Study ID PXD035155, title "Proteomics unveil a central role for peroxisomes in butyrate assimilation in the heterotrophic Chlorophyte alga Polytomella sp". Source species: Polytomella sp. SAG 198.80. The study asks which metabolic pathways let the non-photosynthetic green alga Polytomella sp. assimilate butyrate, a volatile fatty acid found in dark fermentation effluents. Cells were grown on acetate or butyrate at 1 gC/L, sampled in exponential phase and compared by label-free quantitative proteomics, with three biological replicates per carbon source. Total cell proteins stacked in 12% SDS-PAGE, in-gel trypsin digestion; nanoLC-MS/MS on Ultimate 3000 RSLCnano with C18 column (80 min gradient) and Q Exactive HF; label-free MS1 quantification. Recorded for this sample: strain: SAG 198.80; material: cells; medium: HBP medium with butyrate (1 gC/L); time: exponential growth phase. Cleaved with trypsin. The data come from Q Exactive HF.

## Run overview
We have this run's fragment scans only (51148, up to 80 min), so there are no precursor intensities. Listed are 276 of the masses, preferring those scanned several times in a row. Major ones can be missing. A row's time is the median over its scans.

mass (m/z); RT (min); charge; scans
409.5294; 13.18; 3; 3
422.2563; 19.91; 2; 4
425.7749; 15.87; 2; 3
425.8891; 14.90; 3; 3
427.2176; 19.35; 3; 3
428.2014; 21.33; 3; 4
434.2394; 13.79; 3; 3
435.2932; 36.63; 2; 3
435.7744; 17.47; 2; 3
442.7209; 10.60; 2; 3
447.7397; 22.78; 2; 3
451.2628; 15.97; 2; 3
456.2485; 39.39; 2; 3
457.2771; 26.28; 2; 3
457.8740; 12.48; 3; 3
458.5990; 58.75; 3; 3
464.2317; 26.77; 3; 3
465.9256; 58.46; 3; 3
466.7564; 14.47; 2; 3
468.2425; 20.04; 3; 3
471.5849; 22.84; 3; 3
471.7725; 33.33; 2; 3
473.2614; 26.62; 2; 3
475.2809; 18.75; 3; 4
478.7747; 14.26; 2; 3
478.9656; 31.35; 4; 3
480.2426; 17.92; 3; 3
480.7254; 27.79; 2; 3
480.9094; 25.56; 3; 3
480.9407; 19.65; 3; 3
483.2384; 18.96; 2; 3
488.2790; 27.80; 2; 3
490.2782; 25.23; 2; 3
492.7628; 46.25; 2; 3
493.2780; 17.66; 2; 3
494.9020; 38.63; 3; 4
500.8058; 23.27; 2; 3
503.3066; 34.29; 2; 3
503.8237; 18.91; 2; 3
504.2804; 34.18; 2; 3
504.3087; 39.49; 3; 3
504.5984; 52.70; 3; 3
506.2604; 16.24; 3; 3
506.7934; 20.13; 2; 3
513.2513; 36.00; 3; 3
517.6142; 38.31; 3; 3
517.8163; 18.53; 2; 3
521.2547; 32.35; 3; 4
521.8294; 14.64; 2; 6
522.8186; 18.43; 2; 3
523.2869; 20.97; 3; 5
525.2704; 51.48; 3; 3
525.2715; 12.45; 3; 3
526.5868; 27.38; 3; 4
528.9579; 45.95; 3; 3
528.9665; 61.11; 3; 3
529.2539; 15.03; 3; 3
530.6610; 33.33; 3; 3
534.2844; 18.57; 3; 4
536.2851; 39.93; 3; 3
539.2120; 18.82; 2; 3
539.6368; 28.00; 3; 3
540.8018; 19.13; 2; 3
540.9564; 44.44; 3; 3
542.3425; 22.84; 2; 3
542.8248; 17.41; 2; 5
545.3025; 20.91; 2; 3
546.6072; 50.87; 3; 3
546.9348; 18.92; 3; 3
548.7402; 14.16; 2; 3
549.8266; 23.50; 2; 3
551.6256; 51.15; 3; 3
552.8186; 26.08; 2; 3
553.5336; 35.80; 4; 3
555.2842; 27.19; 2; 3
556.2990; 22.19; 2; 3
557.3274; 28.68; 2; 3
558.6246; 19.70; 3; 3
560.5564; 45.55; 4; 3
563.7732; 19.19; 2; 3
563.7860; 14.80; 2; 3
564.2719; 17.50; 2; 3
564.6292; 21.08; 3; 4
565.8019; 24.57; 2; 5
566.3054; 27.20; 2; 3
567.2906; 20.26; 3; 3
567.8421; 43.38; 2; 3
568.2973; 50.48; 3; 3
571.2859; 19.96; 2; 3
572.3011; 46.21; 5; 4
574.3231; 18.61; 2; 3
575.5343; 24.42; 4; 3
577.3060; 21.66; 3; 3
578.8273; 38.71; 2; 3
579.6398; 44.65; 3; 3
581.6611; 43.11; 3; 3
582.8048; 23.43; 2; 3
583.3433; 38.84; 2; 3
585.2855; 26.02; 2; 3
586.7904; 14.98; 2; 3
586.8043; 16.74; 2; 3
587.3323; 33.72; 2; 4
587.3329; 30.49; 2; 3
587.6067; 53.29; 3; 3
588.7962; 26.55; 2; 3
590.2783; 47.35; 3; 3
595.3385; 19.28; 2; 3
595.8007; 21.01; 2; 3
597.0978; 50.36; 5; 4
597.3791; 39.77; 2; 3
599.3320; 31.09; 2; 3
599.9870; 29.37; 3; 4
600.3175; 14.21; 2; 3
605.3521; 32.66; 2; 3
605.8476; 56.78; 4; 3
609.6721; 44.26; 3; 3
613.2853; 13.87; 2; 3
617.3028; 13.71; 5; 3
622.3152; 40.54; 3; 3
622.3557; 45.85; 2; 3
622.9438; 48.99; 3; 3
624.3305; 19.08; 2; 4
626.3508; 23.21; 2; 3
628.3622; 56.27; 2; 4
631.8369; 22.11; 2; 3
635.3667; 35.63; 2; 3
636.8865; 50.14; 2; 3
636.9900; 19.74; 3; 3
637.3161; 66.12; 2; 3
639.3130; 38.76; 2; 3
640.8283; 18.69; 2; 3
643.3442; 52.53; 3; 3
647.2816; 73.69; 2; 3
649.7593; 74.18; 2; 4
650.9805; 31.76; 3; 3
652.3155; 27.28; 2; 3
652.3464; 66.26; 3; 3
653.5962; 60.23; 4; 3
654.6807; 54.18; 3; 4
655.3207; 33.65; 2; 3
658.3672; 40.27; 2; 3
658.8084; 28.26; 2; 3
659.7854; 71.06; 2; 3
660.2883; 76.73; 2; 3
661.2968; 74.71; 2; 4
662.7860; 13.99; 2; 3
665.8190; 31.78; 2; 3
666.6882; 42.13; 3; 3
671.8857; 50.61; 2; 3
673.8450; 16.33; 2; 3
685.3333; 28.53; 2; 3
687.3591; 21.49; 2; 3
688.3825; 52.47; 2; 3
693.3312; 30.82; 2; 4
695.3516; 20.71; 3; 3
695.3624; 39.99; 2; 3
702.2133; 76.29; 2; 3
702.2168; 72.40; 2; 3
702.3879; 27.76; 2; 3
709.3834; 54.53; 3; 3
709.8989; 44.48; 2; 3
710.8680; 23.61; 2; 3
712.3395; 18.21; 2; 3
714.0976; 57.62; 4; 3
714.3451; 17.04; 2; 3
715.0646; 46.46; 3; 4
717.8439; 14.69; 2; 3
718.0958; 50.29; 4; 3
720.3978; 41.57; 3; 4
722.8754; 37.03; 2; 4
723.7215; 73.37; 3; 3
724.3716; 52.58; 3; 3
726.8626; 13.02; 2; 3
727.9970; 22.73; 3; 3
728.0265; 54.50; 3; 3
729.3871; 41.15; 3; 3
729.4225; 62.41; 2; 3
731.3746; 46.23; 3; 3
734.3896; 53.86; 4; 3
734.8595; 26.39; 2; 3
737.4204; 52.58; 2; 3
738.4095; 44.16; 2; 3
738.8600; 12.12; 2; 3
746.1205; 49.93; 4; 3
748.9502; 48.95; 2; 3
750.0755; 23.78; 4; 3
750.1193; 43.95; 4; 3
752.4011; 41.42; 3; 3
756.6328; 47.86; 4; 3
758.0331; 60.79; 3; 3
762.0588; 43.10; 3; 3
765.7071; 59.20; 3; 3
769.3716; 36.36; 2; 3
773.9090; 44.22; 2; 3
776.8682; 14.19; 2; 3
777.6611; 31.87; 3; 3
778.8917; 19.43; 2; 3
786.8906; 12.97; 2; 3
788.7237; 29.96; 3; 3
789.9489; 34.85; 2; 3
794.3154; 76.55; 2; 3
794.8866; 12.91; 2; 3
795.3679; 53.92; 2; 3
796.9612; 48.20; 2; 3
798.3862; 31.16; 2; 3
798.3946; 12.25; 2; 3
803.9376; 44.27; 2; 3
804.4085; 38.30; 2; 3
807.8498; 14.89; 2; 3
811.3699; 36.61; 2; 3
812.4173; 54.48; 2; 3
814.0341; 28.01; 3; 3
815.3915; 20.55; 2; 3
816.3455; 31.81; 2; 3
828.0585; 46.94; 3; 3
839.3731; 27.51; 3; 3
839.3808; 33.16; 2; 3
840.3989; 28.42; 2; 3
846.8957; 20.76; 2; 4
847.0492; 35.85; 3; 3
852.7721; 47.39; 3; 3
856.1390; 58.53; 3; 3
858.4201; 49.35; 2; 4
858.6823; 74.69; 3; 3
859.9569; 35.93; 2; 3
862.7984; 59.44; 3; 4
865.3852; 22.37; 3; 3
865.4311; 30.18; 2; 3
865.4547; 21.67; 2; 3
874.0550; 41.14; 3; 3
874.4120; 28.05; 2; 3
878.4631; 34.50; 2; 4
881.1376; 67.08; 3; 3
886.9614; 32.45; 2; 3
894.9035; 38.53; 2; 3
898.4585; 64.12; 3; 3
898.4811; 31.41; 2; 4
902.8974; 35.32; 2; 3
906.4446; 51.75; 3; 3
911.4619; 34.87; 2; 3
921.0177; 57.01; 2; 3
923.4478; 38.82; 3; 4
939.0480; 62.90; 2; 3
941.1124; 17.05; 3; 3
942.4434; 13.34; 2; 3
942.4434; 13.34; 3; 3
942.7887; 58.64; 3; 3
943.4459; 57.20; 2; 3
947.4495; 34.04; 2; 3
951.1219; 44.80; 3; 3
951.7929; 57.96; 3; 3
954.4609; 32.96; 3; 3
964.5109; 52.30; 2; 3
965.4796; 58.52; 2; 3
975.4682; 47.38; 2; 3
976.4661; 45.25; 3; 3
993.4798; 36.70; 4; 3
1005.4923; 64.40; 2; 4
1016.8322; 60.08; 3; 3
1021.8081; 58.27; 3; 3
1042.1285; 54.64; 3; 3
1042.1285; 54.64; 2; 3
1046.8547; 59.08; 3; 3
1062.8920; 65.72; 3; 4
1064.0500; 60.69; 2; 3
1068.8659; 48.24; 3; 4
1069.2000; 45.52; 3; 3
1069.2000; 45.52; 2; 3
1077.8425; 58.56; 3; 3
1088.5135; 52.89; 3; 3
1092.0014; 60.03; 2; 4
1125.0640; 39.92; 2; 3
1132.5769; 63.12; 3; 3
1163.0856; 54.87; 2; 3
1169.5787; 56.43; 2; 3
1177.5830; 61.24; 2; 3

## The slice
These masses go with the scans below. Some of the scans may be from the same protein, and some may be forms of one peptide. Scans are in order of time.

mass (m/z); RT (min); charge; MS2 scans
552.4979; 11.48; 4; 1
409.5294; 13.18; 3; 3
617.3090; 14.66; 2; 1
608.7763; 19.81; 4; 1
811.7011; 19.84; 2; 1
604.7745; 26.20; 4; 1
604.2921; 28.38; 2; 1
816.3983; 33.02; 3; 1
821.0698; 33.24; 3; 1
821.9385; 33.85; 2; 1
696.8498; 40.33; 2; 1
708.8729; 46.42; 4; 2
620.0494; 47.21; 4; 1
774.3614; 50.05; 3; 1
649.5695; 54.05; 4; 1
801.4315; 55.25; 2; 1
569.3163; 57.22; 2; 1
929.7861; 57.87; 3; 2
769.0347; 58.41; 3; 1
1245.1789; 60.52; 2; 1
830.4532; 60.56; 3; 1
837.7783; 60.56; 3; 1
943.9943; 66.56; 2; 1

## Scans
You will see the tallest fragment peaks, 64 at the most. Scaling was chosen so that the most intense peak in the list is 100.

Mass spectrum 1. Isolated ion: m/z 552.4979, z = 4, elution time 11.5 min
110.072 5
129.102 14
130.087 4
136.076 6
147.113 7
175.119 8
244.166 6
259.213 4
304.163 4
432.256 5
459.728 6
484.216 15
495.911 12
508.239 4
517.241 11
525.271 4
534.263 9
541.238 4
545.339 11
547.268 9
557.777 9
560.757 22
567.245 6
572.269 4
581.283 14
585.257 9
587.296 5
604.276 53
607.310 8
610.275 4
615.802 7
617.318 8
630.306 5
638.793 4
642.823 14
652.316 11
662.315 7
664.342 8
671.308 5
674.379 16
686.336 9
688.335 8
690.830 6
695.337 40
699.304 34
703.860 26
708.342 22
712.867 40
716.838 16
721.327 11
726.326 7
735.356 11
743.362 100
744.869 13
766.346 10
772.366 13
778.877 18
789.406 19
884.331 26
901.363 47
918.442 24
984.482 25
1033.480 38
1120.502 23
Fragment assignments: y1 +R = 175.119 | y2 +E = 304.163 | y3 +K = 432.256 | y4 +L = 545.339 | y5 +E = 674.379 | y6 +D = 789.406 | y7 +E = 918.442 | y7²⁺ = 459.728 | y8 +D = 1033.480 | y8²⁺ = 517.241 | y9 +S = 1120.502 | y9²⁺ = 560.757 | y10²⁺ +S = 604.276 | b4 = 484.216 | b5 +T = 585.257 | b6 +N = 699.304 | b8 +SD = 901.363 | y8-H2O²⁺ = 508.239 | b5-H2O = 567.245 | b8-NH3 = 884.331 | a6 = 671.308
Peptide matches: {"DRPDTNSDVSSDEDELKER": "99%"}

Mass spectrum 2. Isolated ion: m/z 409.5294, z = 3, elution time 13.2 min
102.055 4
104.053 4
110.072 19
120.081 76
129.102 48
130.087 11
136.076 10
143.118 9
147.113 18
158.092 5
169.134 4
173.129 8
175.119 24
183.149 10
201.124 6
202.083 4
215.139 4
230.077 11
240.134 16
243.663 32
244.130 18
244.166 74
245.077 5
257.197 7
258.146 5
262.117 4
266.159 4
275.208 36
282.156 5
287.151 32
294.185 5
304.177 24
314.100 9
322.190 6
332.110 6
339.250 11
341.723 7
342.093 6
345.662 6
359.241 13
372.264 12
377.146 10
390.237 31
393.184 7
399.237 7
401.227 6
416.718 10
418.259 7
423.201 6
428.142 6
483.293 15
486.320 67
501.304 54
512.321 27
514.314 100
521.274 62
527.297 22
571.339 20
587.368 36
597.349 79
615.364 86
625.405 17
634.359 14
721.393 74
Fragment assignments: y1 +K = 147.113 | y2 +K = 275.208 | y3 +D = 390.237 | y4 +M = 521.274 | y5 +L = 634.359 | y6 +S = 721.393 | b2 +FN = 262.117 | b3 +D = 377.146 | y1-H2O = 129.102 | y1-NH3 = 130.087 | y2-H2O = 257.197 | y7-H2O²⁺ = 416.718 | int(DES-H2O) = 314.100 | int(DES) = 332.110 | imm(E) = 102.055 | imm(M) = 104.053 | imm(F) = 120.081
Peptide matches: {"FNDESLMDKK": "99%"}

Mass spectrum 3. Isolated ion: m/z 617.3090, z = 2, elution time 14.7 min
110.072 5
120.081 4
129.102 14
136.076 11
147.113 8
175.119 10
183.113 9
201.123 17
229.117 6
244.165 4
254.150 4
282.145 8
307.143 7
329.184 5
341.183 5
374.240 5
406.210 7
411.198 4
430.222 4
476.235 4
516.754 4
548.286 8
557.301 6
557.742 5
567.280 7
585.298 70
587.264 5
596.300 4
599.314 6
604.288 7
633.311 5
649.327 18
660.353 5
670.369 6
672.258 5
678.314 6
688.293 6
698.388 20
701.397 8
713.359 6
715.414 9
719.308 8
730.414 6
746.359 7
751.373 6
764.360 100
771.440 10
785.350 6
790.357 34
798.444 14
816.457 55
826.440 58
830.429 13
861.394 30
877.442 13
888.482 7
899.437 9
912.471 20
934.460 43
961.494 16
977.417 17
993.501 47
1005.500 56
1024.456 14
Fragment assignments: y1 +K = 147.113 | y4 +AGV = 374.240 | y5 +C(+71.04) = 548.286 | y6 +T = 649.327 | y7 +D = 764.360 | y8 +I = 877.442 | y9 +G = 934.460 | y10 +A = 1005.500 | b2 +EV = 229.117 | y1-H2O = 129.102 | y7-H2O = 746.359 | y8-H2O²⁺ = 430.222 | b3-H2O = 282.145 | b6-H2O = 567.280 | a2 = 201.123
Peptide matches: {"EVAGIDTC(+71.04)AGVK": "70%"}

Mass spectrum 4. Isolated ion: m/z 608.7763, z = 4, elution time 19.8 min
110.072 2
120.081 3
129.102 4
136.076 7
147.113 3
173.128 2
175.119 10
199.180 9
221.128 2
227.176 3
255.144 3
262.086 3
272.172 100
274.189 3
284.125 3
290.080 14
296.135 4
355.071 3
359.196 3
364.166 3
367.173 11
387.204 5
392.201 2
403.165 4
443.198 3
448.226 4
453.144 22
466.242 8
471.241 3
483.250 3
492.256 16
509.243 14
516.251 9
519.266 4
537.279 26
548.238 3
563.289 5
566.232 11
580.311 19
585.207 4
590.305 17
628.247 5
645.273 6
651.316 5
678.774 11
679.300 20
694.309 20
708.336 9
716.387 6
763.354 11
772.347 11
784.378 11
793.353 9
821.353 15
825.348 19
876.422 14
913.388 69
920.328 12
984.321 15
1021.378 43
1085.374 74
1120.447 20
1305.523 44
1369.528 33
Fragment assignments: y1 +R = 175.119 | y2 +P = 272.172 | y6 = 772.347 | y9²⁺ +DAH = 548.238 | y10²⁺ +C(+57.02) = 628.247 | y11²⁺ +T = 678.774 | b2 +II = 227.176 | b3 +C(+57.02) = 387.204 | b4 +E = 516.251 | b5 +Y = 679.300 | y2-NH3 = 255.144 | a2 = 199.180 | a5 = 651.316 | int(IC(+57.02)E) = 403.165 | int(C(+57.02)EY) = 453.144 | int(IC(+57.02)EY) = 566.232 | imm(H) = 110.072 | imm(Y) = 136.076
Peptide matches: {"IIC(+57.02)EYLGGAVTC(+57.02)DAHHM(+15.99)TDPR": "99%"}

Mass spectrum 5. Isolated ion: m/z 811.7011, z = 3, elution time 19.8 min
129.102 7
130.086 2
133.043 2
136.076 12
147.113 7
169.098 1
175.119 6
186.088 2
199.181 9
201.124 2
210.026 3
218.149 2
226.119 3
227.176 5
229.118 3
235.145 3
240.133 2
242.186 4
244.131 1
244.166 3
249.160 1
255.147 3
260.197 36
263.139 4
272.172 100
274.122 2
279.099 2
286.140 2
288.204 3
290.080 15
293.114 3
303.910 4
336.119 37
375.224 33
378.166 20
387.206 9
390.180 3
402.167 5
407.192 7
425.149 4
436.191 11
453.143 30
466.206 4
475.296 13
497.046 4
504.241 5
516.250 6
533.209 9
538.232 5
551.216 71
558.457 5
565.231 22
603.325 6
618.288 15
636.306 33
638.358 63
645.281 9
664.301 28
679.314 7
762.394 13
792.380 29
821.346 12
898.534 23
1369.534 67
Fragment assignments: y1 +R = 175.119 | y2 +P = 272.172 | b2 +II = 227.176 | b3 +C(+57.02) = 387.206 | b4 +E = 516.250 | b5 +Y = 679.314 | y2-NH3 = 255.147 | y6-NH3²⁺ = 378.166 | a2 = 199.181 | int(GGA) = 186.088 | int(C(+57.02)EY) = 453.143 | imm(C(cam)) = 133.043 | imm(Y) = 136.076
Peptide matches: {"IIC(+57.02)EYLGGAVTC(+57.02)DAHHM(+15.99)TDPR at M+1": "55%"}

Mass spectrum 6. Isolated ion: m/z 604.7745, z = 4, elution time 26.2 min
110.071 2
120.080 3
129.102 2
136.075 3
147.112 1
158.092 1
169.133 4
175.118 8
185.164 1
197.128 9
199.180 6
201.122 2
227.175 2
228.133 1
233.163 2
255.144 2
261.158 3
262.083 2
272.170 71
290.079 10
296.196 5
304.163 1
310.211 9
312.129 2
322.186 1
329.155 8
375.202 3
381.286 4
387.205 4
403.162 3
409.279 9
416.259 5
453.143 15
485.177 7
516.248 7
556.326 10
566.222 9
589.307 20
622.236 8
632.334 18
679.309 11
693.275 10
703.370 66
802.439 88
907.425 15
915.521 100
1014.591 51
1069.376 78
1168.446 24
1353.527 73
Compared with scan 4, this peptide measures about 16.01 Da lighter. The peaks in common include scan 4's b2, b3, b4, b5, y1 and y2.
Fragment assignments: y1 +R = 175.118 | y2 +P = 272.170 | b2 +II = 227.175 | b3 +C(+57.02) = 387.205 | b4 +E = 516.248 | b5 +Y = 679.309 | y1-NH3 = 158.092 | y2-NH3 = 255.144 | a2 = 199.180 | imm(H) = 110.071 | imm(Y) = 136.075
Peptide matches: {"IIC(+57.02)EYLGGAVTC(+57.02)DAHHMTDPR": "90%"}

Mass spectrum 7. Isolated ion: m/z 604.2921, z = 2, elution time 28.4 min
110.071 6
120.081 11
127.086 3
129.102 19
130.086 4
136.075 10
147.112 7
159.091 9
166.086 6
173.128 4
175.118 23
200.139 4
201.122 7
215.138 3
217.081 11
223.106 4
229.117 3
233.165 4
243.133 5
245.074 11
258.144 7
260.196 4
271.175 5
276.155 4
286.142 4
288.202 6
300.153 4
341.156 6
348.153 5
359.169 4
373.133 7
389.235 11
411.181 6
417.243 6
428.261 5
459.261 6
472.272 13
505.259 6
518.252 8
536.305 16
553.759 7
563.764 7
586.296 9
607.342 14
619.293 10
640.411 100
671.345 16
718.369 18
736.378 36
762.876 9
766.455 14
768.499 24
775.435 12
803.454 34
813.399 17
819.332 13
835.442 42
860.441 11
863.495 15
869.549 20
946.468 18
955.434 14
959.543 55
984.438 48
Fragment assignments: y1 +K = 147.112 | y2 +E = 276.155 | y3 +L = 389.235 | y4 +F = 536.305 | y5 +A = 607.342 | y6 +E = 736.378 | y7 +V = 835.442 | b2 +DE = 245.074 | b3 +Q = 373.133 | b7 = 819.332 | y1-H2O = 129.102 | y1-NH3 = 130.086 | y2-H2O = 258.144 | y6-H2O = 718.369 | y8-NH3 = 946.468 | a2 = 217.081 | int(VEA) = 300.153 | int(EAF) = 348.153 | imm(F) = 120.081
Peptide matches: {"DEQVEAFLEK": "99%"}

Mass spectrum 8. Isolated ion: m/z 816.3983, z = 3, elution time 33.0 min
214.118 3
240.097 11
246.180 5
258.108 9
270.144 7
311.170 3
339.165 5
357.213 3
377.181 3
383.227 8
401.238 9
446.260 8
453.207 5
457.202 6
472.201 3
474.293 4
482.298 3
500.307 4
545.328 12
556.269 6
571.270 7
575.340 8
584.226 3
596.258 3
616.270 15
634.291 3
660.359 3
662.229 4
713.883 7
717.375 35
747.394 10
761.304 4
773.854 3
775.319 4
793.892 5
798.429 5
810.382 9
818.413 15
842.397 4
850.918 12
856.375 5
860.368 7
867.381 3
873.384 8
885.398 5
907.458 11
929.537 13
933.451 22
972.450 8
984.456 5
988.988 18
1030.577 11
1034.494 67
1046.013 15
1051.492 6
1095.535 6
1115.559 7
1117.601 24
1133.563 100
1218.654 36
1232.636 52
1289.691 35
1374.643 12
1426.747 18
Fragment assignments: y2 +VK = 246.180 | y4 +AE = 446.260 | y5 +V = 545.328 | y6 +D = 660.359 | y7 +G = 717.375 | y9 +LV = 929.537 | y10 +T = 1030.577 | y11 +S = 1117.601 | y12 +T = 1218.654 | y13 +A = 1289.691 | y14 +H = 1426.747 | y14²⁺ = 713.883 | y15²⁺ +C(+57.02) = 793.892 | y16²⁺ +N = 850.918 | y17²⁺ +I = 907.458 | y18²⁺ +Y = 988.988 | y19²⁺ +N = 1046.013 | y20²⁺ +V = 1095.535 | b2 +EQ = 258.108 | y3-H2O = 357.213 | y8-H2O = 798.429 | y16-NH3²⁺ = 842.397 | b2-H2O = 240.097 | b3-H2O = 339.165 | b4-H2O = 453.207 | b5-H2O = 616.270 | int(VN) = 214.118 | int(VNY) = 377.181 | int(STLV) = 401.238
Peptide matches: {"EQVNYINC(+57.02)HATSTLVGDVAEVK": "99%"}

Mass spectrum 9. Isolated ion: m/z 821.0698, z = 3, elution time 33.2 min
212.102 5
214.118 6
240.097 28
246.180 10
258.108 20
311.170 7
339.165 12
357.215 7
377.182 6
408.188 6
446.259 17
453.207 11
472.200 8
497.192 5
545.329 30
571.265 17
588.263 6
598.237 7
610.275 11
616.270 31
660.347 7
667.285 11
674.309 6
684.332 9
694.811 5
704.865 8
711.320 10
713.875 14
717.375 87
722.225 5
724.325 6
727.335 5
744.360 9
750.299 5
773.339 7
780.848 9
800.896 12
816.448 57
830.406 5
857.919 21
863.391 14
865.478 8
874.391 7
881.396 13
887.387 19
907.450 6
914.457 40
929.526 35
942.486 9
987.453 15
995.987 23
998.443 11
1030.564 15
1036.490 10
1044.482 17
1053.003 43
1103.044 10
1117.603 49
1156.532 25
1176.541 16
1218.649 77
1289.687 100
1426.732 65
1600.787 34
Compared with scan 8, this peptide measures about 14.01 Da heavier. Recurring here: scan 8's y7, y9, y10, y11, y12, y13, y14 and y14²⁺. Shifted by that mass, divided by the ion's charge: that scan's y15²⁺ to 800.896, y16²⁺ to 857.919, y17²⁺ to 914.457, y18²⁺ to 995.987, y19²⁺ to 1053.003.
Fragment assignments: y2 +VK = 246.180 | y4 +AE = 446.259 | y5 +V = 545.329 | y6 +D = 660.347 | y7 +G = 717.375 | y8 +V = 816.448 | y9 +L = 929.526 | y10 +T = 1030.564 | y11 +S = 1117.603 | y12 +T = 1218.649 | y13 +A = 1289.687 | y14 +H = 1426.732 | y14²⁺ = 713.875 | y15 +C(+71.04) = 1600.787 | y15²⁺ = 800.896 | y16²⁺ +N = 857.919 | y17²⁺ +I = 914.457 | y18²⁺ +Y = 995.987 | y19²⁺ +N = 1053.003 | b2 +EQ = 258.108 | y3-H2O = 357.215 | y14-H2O²⁺ = 704.865 | y19-NH3²⁺ = 1044.482 | b2-H2O = 240.097 | b3-H2O = 339.165 | b4-H2O = 453.207 | b5-H2O = 616.270 | int(VN) = 214.118 | int(VNY) = 377.182 | int(NC(+71.04)HA) = 497.192
Peptide matches: {"EQVNYINC(+71.04)HATSTLVGDVAEVK": "90%"}

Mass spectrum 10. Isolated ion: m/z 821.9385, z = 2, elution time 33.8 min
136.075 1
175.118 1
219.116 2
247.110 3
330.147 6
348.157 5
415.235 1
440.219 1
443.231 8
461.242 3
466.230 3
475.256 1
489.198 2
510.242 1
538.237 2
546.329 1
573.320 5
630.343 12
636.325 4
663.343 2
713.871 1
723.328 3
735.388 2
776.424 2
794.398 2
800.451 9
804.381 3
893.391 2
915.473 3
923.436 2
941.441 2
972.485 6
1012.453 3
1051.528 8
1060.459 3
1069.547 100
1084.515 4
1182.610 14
Fragment assignments: no assignments
Peptide matches: unidentified

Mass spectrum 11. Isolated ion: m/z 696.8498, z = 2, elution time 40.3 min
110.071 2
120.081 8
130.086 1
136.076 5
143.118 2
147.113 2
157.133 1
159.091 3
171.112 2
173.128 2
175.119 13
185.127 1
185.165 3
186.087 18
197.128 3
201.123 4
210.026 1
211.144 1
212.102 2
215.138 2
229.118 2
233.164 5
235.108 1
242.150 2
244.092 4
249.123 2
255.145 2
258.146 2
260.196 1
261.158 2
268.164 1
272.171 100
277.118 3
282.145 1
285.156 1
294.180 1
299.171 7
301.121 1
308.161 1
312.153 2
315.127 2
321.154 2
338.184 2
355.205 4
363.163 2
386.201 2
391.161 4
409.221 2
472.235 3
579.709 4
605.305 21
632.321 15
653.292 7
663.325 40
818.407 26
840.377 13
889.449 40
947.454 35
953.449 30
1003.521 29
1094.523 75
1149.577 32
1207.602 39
Fragment assignments: y1 +R = 175.119 | y2 +P = 272.171 | y5 +FAD = 605.305 | y7 +NV = 818.407 | y8 +E = 947.454 | y9 +F = 1094.523 | y10 +L = 1207.602 | b2 +GQ = 186.087 | b3 +L = 299.171 | y2-NH3 = 255.145 | b3-NH3 = 282.145 | int(LF-CO) = 233.164 | int(QL) = 242.150 | int(EN) = 244.092 | int(FE-CO) = 249.123 | int(LF) = 261.158 | int(FE) = 277.118 | int(FEN) = 391.161 | imm(F) = 120.081
Peptide matches: {"GQLFENVFADPR": "99%"}

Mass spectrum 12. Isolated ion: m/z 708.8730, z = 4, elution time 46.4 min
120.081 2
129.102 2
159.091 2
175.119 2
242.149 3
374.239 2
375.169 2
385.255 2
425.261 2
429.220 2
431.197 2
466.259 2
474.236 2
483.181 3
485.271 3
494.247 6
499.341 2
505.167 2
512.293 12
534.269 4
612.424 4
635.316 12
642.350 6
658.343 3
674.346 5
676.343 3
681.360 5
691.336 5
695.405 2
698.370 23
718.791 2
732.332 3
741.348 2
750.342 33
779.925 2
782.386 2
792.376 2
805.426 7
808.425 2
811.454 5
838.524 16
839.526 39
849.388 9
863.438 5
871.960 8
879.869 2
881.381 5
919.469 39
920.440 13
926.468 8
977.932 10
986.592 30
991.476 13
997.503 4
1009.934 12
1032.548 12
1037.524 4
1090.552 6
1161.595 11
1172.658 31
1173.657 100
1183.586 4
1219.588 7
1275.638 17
Fragment assignments: y4 = 374.239 | y5 +C(+57.02) = 534.269 | y6 +T = 635.316 | y7 +D = 750.342 | y8 +I = 863.438 | y9 +G = 920.440 | y10 +A = 991.476 | y11 +V = 1090.552 | y12 +E = 1219.588 | y13²⁺ +K = 674.346 | b4 = 494.247 | b7 +PTL = 805.426 | b8 +N = 919.469 | b9 +L = 1032.548 | b10 +E = 1161.595 | b11 +N = 1275.638 | b15²⁺ = 871.960 | y1-H2O = 129.102 | y7-H2O = 732.332 | int(AGI) = 242.149 | imm(W) = 159.091
Peptide matches: {"GWLHPTLNLENPIKEVAGIDTC(+57.02)AGVK": "99%"}

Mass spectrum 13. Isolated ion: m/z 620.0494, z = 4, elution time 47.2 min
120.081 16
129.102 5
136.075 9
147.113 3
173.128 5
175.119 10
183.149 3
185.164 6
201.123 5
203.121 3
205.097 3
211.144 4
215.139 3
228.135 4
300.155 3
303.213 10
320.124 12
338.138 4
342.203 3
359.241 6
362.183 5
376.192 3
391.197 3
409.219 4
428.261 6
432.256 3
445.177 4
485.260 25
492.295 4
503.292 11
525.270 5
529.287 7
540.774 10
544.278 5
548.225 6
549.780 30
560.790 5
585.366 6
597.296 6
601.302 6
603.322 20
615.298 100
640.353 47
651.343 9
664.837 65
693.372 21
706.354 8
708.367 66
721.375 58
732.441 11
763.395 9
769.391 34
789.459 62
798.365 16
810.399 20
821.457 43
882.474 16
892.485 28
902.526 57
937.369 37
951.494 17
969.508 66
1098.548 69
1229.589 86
Fragment assignments: y1 +R = 175.119 | y2 +K = 303.213 | y3 +E = 432.256 | y4 +A = 503.292 | y5 +H = 640.353 | y6 +E = 769.391 | y7 +L = 882.474 | y8 +S = 969.508 | y8²⁺ = 485.260 | y9 +E = 1098.548 | y9²⁺ = 549.780 | y10 +M = 1229.589 | y10²⁺ = 615.298 | y11²⁺ +V = 664.837 | y12²⁺ +L = 721.375 | b3 +DGF = 320.124 | b10 = 937.369 | y6-H2O²⁺ = 376.192 | y8-H2O = 951.494 | y9-H2O²⁺ = 540.774 | int(SL-CO) = 173.128 | int(SL) = 201.123 | int(GF) = 205.097 | int(AGV) = 228.135 | imm(F) = 120.081
Peptide matches: {"DGFVM(+15.99)GEGAGVLVMESLEHAEKR": "99%"}

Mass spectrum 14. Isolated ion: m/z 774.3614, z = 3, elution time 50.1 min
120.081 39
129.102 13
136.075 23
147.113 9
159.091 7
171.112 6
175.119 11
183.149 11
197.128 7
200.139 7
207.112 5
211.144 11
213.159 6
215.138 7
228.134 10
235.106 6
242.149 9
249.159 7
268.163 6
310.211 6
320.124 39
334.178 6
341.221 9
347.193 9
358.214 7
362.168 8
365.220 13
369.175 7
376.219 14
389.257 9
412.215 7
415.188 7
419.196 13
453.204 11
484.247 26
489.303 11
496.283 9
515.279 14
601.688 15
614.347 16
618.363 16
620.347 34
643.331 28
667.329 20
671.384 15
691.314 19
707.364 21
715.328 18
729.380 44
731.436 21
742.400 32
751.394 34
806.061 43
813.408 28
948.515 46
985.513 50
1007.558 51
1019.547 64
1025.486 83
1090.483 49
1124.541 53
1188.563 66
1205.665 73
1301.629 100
Compared with scan 13, the neutral mass is about 156.11 Da lighter. The peaks in common include scan 13's b3. Moved by the same mass: that scan's y2 to 147.113 (y1 here), y4 to 347.193 (y3 here), y5 to 484.247 (y4 here), y8 to 813.408 (y7 here).
Fragment assignments: y1 +K = 147.113 | y3 +AE = 347.193 | y4 +H = 484.247 | y7 +SLE = 813.408 | y10 +VM(+15.99)E = 1188.563 | y11 +L = 1301.629 | y13²⁺ +GV = 729.380 | b3 +DGF = 320.124 | b4 +V = 419.196 | y1-H2O = 129.102 | y9-CH4SO = 1025.486 | int(AGV) = 228.134 | int(AGVL) = 341.221 | imm(F) = 120.081
Peptide matches: {"DGFVMGEGAGVLVM(+15.99)ESLEHAEK": "90%"}

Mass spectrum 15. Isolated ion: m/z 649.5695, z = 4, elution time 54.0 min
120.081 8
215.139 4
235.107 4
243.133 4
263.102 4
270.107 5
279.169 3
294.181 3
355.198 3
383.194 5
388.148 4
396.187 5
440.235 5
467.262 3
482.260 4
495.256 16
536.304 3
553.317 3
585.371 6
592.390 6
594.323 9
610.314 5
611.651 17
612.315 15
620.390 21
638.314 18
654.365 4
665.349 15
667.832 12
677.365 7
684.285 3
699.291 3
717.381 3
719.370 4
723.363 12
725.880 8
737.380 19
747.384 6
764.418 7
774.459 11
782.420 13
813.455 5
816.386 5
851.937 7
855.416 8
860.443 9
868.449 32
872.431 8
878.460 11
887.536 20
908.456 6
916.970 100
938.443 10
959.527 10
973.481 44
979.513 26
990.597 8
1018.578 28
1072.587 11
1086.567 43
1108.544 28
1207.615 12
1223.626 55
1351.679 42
Fragment assignments: y10 = 1086.567 | y11 +H = 1223.626 | y11²⁺ = 612.315 | y18²⁺ = 916.970 | y18³⁺ = 611.651 | b13²⁺ = 638.314 | y18-NH3²⁺ = 908.456
Peptide matches: {"GEGRYSLQGGNVGPHNPESISNIGR": "60%"}

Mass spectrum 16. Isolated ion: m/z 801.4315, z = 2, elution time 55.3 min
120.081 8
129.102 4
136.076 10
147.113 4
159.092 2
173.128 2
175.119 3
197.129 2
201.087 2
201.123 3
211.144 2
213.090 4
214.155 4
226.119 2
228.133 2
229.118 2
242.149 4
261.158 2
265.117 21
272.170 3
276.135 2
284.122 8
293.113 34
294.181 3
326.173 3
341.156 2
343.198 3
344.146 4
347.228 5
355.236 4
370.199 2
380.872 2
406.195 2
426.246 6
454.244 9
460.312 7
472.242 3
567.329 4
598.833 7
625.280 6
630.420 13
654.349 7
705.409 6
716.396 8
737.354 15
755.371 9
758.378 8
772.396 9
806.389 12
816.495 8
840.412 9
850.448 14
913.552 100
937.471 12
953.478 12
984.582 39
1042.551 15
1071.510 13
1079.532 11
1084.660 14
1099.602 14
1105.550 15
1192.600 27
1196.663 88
Fragment assignments: y1 +K = 147.113 | y3 +SI = 347.228 | y4 +I = 460.312 | y6 +GI = 630.420 | y7 +W = 816.495 | y8 +P = 913.552 | y9 +A = 984.582 | y10 +D = 1099.602 | y11 +P = 1196.663 | y11²⁺ = 598.833 | b2 +YE = 293.113 | b3 +L = 406.195 | y1-H2O = 129.102 | a2 = 265.117 | int(IS-CO) = 173.128 | int(IS) = 201.123 | int(LP) = 211.144 | int(PDA) = 284.122 | int(LPD) = 326.173 | int(PWGI) = 454.244 | int(PWGII) = 567.329 | imm(Y) = 136.076 | imm(W) = 159.092
Peptide matches: {"YELPDAPWGIISIK": "99%"}

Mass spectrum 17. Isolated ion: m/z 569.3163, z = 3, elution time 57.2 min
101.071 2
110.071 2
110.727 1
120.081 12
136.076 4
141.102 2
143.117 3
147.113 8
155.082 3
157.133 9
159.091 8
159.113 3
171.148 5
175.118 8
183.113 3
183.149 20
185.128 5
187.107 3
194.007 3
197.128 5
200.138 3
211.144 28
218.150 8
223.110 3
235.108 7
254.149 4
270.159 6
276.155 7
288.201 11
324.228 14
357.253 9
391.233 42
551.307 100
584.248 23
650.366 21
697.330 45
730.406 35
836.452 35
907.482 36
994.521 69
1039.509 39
Fragment assignments: y1 +R = 175.118 | y5 = 551.307 | y5²⁺ = 276.155 | y6 +V = 650.366 | y7 +W = 836.452 | y8 +A = 907.482 | y9 +S = 994.521 | b2 +AL = 185.128 | a2 = 157.133 | int(VP) = 197.128 | imm(H) = 110.071 | imm(W) = 159.091
Peptide matches: {"ALLSDVISAWVPAAHR": "90%"}

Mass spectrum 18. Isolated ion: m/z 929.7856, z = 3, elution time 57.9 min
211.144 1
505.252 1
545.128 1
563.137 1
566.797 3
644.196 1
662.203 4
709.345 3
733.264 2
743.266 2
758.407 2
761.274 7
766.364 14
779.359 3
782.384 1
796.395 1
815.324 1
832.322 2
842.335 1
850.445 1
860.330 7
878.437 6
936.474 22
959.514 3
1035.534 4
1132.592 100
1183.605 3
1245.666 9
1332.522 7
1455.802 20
Fragment assignments: y4 = 505.252 | y6 +GF = 709.345 | y7 +G = 766.364 | y9 +GL = 936.474 | y10 +V = 1035.534 | y11 +P = 1132.592 | y11²⁺ = 566.797 | y12 +I = 1245.666 | y14 +PI = 1455.802 | b5 = 563.137 | b6 +V = 662.203 | b7 +V = 761.274 | b8 +V = 860.330 | b14 = 1332.522 | b5-H2O = 545.128 | b6-H2O = 644.196 | b7-H2O = 743.266 | b8-H2O = 842.335 | int(PI) = 211.144
Peptide matches: {"N(+0.98)GDC(+57.02)DVVVAGGSEAPIIPVGLGGFVAC(+57.02)R": "90%"}

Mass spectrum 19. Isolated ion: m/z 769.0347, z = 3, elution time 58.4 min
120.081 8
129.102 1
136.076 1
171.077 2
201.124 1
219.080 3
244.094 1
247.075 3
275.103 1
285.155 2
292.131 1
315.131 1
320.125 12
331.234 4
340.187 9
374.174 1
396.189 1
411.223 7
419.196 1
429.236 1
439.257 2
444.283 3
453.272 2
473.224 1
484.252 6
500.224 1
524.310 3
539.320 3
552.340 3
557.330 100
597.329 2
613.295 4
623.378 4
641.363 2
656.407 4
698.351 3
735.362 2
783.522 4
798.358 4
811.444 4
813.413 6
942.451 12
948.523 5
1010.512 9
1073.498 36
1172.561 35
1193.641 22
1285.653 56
Relative to scan 14, this peptide measures about 15.98 Da lighter. Recurring here: that scan's b3, b4, y4 and y7. Shifted by that mass: scan 14's y10 to 1172.561, y11 to 1285.653.
Fragment assignments: y4 = 484.252 | y5 +E = 613.295 | y7 +SL = 813.413 | y8 +E = 942.451 | y9 +M = 1073.498 | y10 +V = 1172.561 | y11 +L = 1285.653 | b3 +DGF = 320.125 | b4 +V = 419.196 | y1-H2O = 129.102 | a3 = 292.131 | int(SL) = 201.124 | int(GEG) = 244.094 | int(GAGV) = 285.155 | int(GEGA) = 315.131 | imm(F) = 120.081
Peptide matches: {"DGFVMGEGAGVLVMESLEHAEK": "90%"}

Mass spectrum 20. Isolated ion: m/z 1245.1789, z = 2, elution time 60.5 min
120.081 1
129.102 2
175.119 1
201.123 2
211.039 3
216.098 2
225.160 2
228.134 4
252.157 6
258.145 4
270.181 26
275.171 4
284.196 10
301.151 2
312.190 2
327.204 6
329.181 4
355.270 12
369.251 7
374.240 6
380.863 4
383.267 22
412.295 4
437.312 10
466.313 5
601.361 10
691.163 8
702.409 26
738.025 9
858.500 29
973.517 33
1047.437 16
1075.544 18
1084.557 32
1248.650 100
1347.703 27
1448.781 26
Fragment assignments: y2 +QK = 275.171 | y3 +V = 374.240 | y5 +NL = 601.361 | y6 +T = 702.409 | y8 +GV = 858.500 | y9 +D = 973.517 | y11 +FQ = 1248.650 | y12 +V = 1347.703 | y13 +T = 1448.781 | b3 +VGI = 270.181 | b4 +L = 383.267 | y2-NH3 = 258.145 | y10-NH3 = 1084.557 | a2 = 129.102 | a4 = 355.270 | int(TV) = 201.123 | int(TN) = 216.098 | int(NL) = 228.134 | int(GIL) = 284.196 | int(VGSG) = 301.151 | int(TNL) = 329.181 | imm(F) = 120.081
Peptide matches: {"VGILVGSGMGGLTVFQDGVTNLVQK": "90%"}

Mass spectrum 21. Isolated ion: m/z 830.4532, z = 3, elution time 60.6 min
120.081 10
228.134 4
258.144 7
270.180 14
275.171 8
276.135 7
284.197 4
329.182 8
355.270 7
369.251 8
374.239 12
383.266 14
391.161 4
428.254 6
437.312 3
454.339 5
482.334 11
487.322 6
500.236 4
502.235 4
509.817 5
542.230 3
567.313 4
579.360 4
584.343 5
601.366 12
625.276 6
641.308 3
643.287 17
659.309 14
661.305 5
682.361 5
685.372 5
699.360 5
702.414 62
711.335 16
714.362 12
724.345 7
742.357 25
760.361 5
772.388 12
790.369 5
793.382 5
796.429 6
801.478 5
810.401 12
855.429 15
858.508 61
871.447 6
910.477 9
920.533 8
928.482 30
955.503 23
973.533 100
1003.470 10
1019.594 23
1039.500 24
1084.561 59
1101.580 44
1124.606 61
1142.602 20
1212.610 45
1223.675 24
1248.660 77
The same neutral mass as scan 20, at another charge and at about the same time. Recurring here: scan 20's b4, y2, y3, y5, y6, y8, y9 and y11.
Fragment assignments: y2 +QK = 275.171 | y3 +V = 374.239 | y4 +L = 487.322 | y5 +N = 601.366 | y6 +T = 702.414 | y7 +V = 801.478 | y8 +G = 858.508 | y9 +D = 973.533 | y10 +Q = 1101.580 | y11 +F = 1248.660 | b3 +VGI = 270.180 | b4 +L = 383.266 | b5 +V = 482.334 | b11 = 928.482 | b13 +LT = 1142.602 | y2-NH3 = 258.144 | y5-NH3 = 584.343 | y9-H2O = 955.503 | y10-NH3 = 1084.561 | b9-H2O = 796.429 | b11-H2O = 910.477 | b13-H2O = 1124.606 | b14-H2O = 1223.675 | a4 = 355.270 | a5 = 454.339 | int(NL) = 228.134 | int(FQ) = 276.135 | int(GIL) = 284.197 | int(TNL) = 329.182 | int(FQD) = 391.161 | imm(F) = 120.081
Peptide matches: {"VGILVGSGMGGLTVFQDGVTNLVQK": "99%"}

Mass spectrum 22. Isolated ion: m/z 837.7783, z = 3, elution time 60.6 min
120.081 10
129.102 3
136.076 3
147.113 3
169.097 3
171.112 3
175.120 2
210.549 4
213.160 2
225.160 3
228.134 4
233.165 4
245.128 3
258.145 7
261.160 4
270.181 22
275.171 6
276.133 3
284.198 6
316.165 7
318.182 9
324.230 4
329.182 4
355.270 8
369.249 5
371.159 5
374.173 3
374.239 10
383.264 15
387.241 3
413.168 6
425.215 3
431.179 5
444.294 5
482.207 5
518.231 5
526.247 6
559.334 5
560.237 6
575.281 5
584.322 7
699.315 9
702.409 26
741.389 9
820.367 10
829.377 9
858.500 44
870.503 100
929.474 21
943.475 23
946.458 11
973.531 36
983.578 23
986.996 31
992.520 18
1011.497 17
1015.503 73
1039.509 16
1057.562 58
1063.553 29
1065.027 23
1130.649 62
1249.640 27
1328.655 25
Fragment assignments: no assignments
Peptide matches: no reliable match

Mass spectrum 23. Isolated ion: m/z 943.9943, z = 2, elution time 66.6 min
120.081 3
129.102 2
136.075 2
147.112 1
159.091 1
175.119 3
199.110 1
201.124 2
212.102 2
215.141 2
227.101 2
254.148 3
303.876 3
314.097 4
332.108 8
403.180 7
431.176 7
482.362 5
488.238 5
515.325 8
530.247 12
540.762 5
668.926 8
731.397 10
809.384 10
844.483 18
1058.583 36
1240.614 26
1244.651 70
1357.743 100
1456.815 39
Fragment assignments: y1 +R = 175.119 | y5 = 515.325 | y7 +SE = 731.397 | y8 +L = 844.483 | y10 +DV = 1058.583 | y11 +W = 1244.651 | y12 +L = 1357.743 | y13 +V = 1456.815 | b3 +DTD = 332.108 | b4 +V = 431.176 | b5 +V = 530.247 | b3-H2O = 314.097 | a4 = 403.180 | int(LS) = 201.124 | imm(W) = 159.091
Peptide matches: {"DTDVVLWDVLSEAGLVR": "99%"}

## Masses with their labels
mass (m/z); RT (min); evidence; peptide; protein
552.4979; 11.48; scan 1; DRPDTNSDVSSDEDELKER; Ubiquitin conjugation factor E4 core domain-containing protein (A0A7S0YT21)
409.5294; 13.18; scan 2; FNDESLMDKK; 3-oxoacyl-[acyl-carrier-protein] synthase (A0A7S0V9B0)
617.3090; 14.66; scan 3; EVAGIDTC(+71.04)AGVK (uncertain); 3-oxoacyl-[acyl-carrier-protein] synthase (A0A7S0V9B0), if the peptide is right
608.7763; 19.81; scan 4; IIC(+57.02)EYLGGAVTC(+57.02)DAHHM(+15.99)TDPR; 3-oxoacyl-[acyl-carrier-protein] synthase (A0A7S0V9B0)
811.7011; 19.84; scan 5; IIC(+57.02)EYLGGAVTC(+57.02)DAHHM(+15.99)TDPR at M+1 (uncertain); 3-oxoacyl-[acyl-carrier-protein] synthase (A0A7S0V9B0), if the peptide is right
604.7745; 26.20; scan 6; IIC(+57.02)EYLGGAVTC(+57.02)DAHHMTDPR; 3-oxoacyl-[acyl-carrier-protein] synthase (A0A7S0V9B0)
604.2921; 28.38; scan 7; DEQVEAFLEK; Galactokinase (A0A7S0UU43)
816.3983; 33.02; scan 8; EQVNYINC(+57.02)HATSTLVGDVAEVK; 3-oxoacyl-[acyl-carrier-protein] synthase (A0A7S0V9B0)
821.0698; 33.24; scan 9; EQVNYINC(+71.04)HATSTLVGDVAEVK; 3-oxoacyl-[acyl-carrier-protein] synthase (A0A7S0V9B0)
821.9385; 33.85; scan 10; unassigned; -
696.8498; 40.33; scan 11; GQLFENVFADPR; Pyruvate dehydrogenase E1 component subunit alpha (A0A7S0VE74)
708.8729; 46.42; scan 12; GWLHPTLNLENPIKEVAGIDTC(+57.02)AGVK; 3-oxoacyl-[acyl-carrier-protein] synthase (A0A7S0V9B0)
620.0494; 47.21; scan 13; DGFVM(+15.99)GEGAGVLVMESLEHAEKR; 3-oxoacyl-[acyl-carrier-protein] synthase (A0A7S0V9B0)
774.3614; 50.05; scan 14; DGFVMGEGAGVLVM(+15.99)ESLEHAEK; 3-oxoacyl-[acyl-carrier-protein] synthase (A0A7S0V9B0)
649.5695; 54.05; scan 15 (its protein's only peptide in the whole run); GEGRYSLQGGNVGPHNPESISNIGR (uncertain); Uncharacterized protein (A0A7S0YAD3), if the peptide is right (rests on one peptide)
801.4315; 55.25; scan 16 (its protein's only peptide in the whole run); YELPDAPWGIISIK; Flagellar associated protein (A0A7S0YN34) (rests on one peptide)
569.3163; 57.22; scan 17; ALLSDVISAWVPAAHR; Ubiquitin conjugation factor E4 core domain-containing protein (A0A7S0YT21)
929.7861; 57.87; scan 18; N(+0.98)GDC(+57.02)DVVVAGGSEAPIIPVGLGGFVAC(+57.02)R; 3-oxoacyl-[acyl-carrier-protein] synthase (A0A7S0V9B0)
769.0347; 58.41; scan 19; DGFVMGEGAGVLVMESLEHAEK; 3-oxoacyl-[acyl-carrier-protein] synthase (A0A7S0V9B0)
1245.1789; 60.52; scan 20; VGILVGSGMGGLTVFQDGVTNLVQK; 3-oxoacyl-[acyl-carrier-protein] synthase (A0A7S0V9B0)
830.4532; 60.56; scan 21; VGILVGSGMGGLTVFQDGVTNLVQK; 3-oxoacyl-[acyl-carrier-protein] synthase (A0A7S0V9B0)
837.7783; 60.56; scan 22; unassigned; -
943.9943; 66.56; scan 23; DTDVVLWDVLSEAGLVR; Guanine nucleotide-binding protein subunit beta-like protein (A0A7S0VJW2)

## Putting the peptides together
- Scans 1 and 17: 2 peptides of Ubiquitin conjugation factor E4 core domain-containing protein (PPAR00522_LOCUS21428, A0A7S0YT21, Polytomella parva). These scans cover residues 584-602 and 855-870 of its 910 residues.
- Scans 2, 4, 6, 8, 9, 12, 13, 14, 18, 19, 20 and 21: 8 peptides of 3-oxoacyl-[acyl-carrier-protein] synthase (PPAR00522_LOCUS16765, A0A7S0V9B0, Polytomella parva). These scans cover residues 92-101, 143-167, 222-249, 270-292, 296-316, 338-359 and 402-427 of its 456 residues. Scans 3 and 5 may belong here too.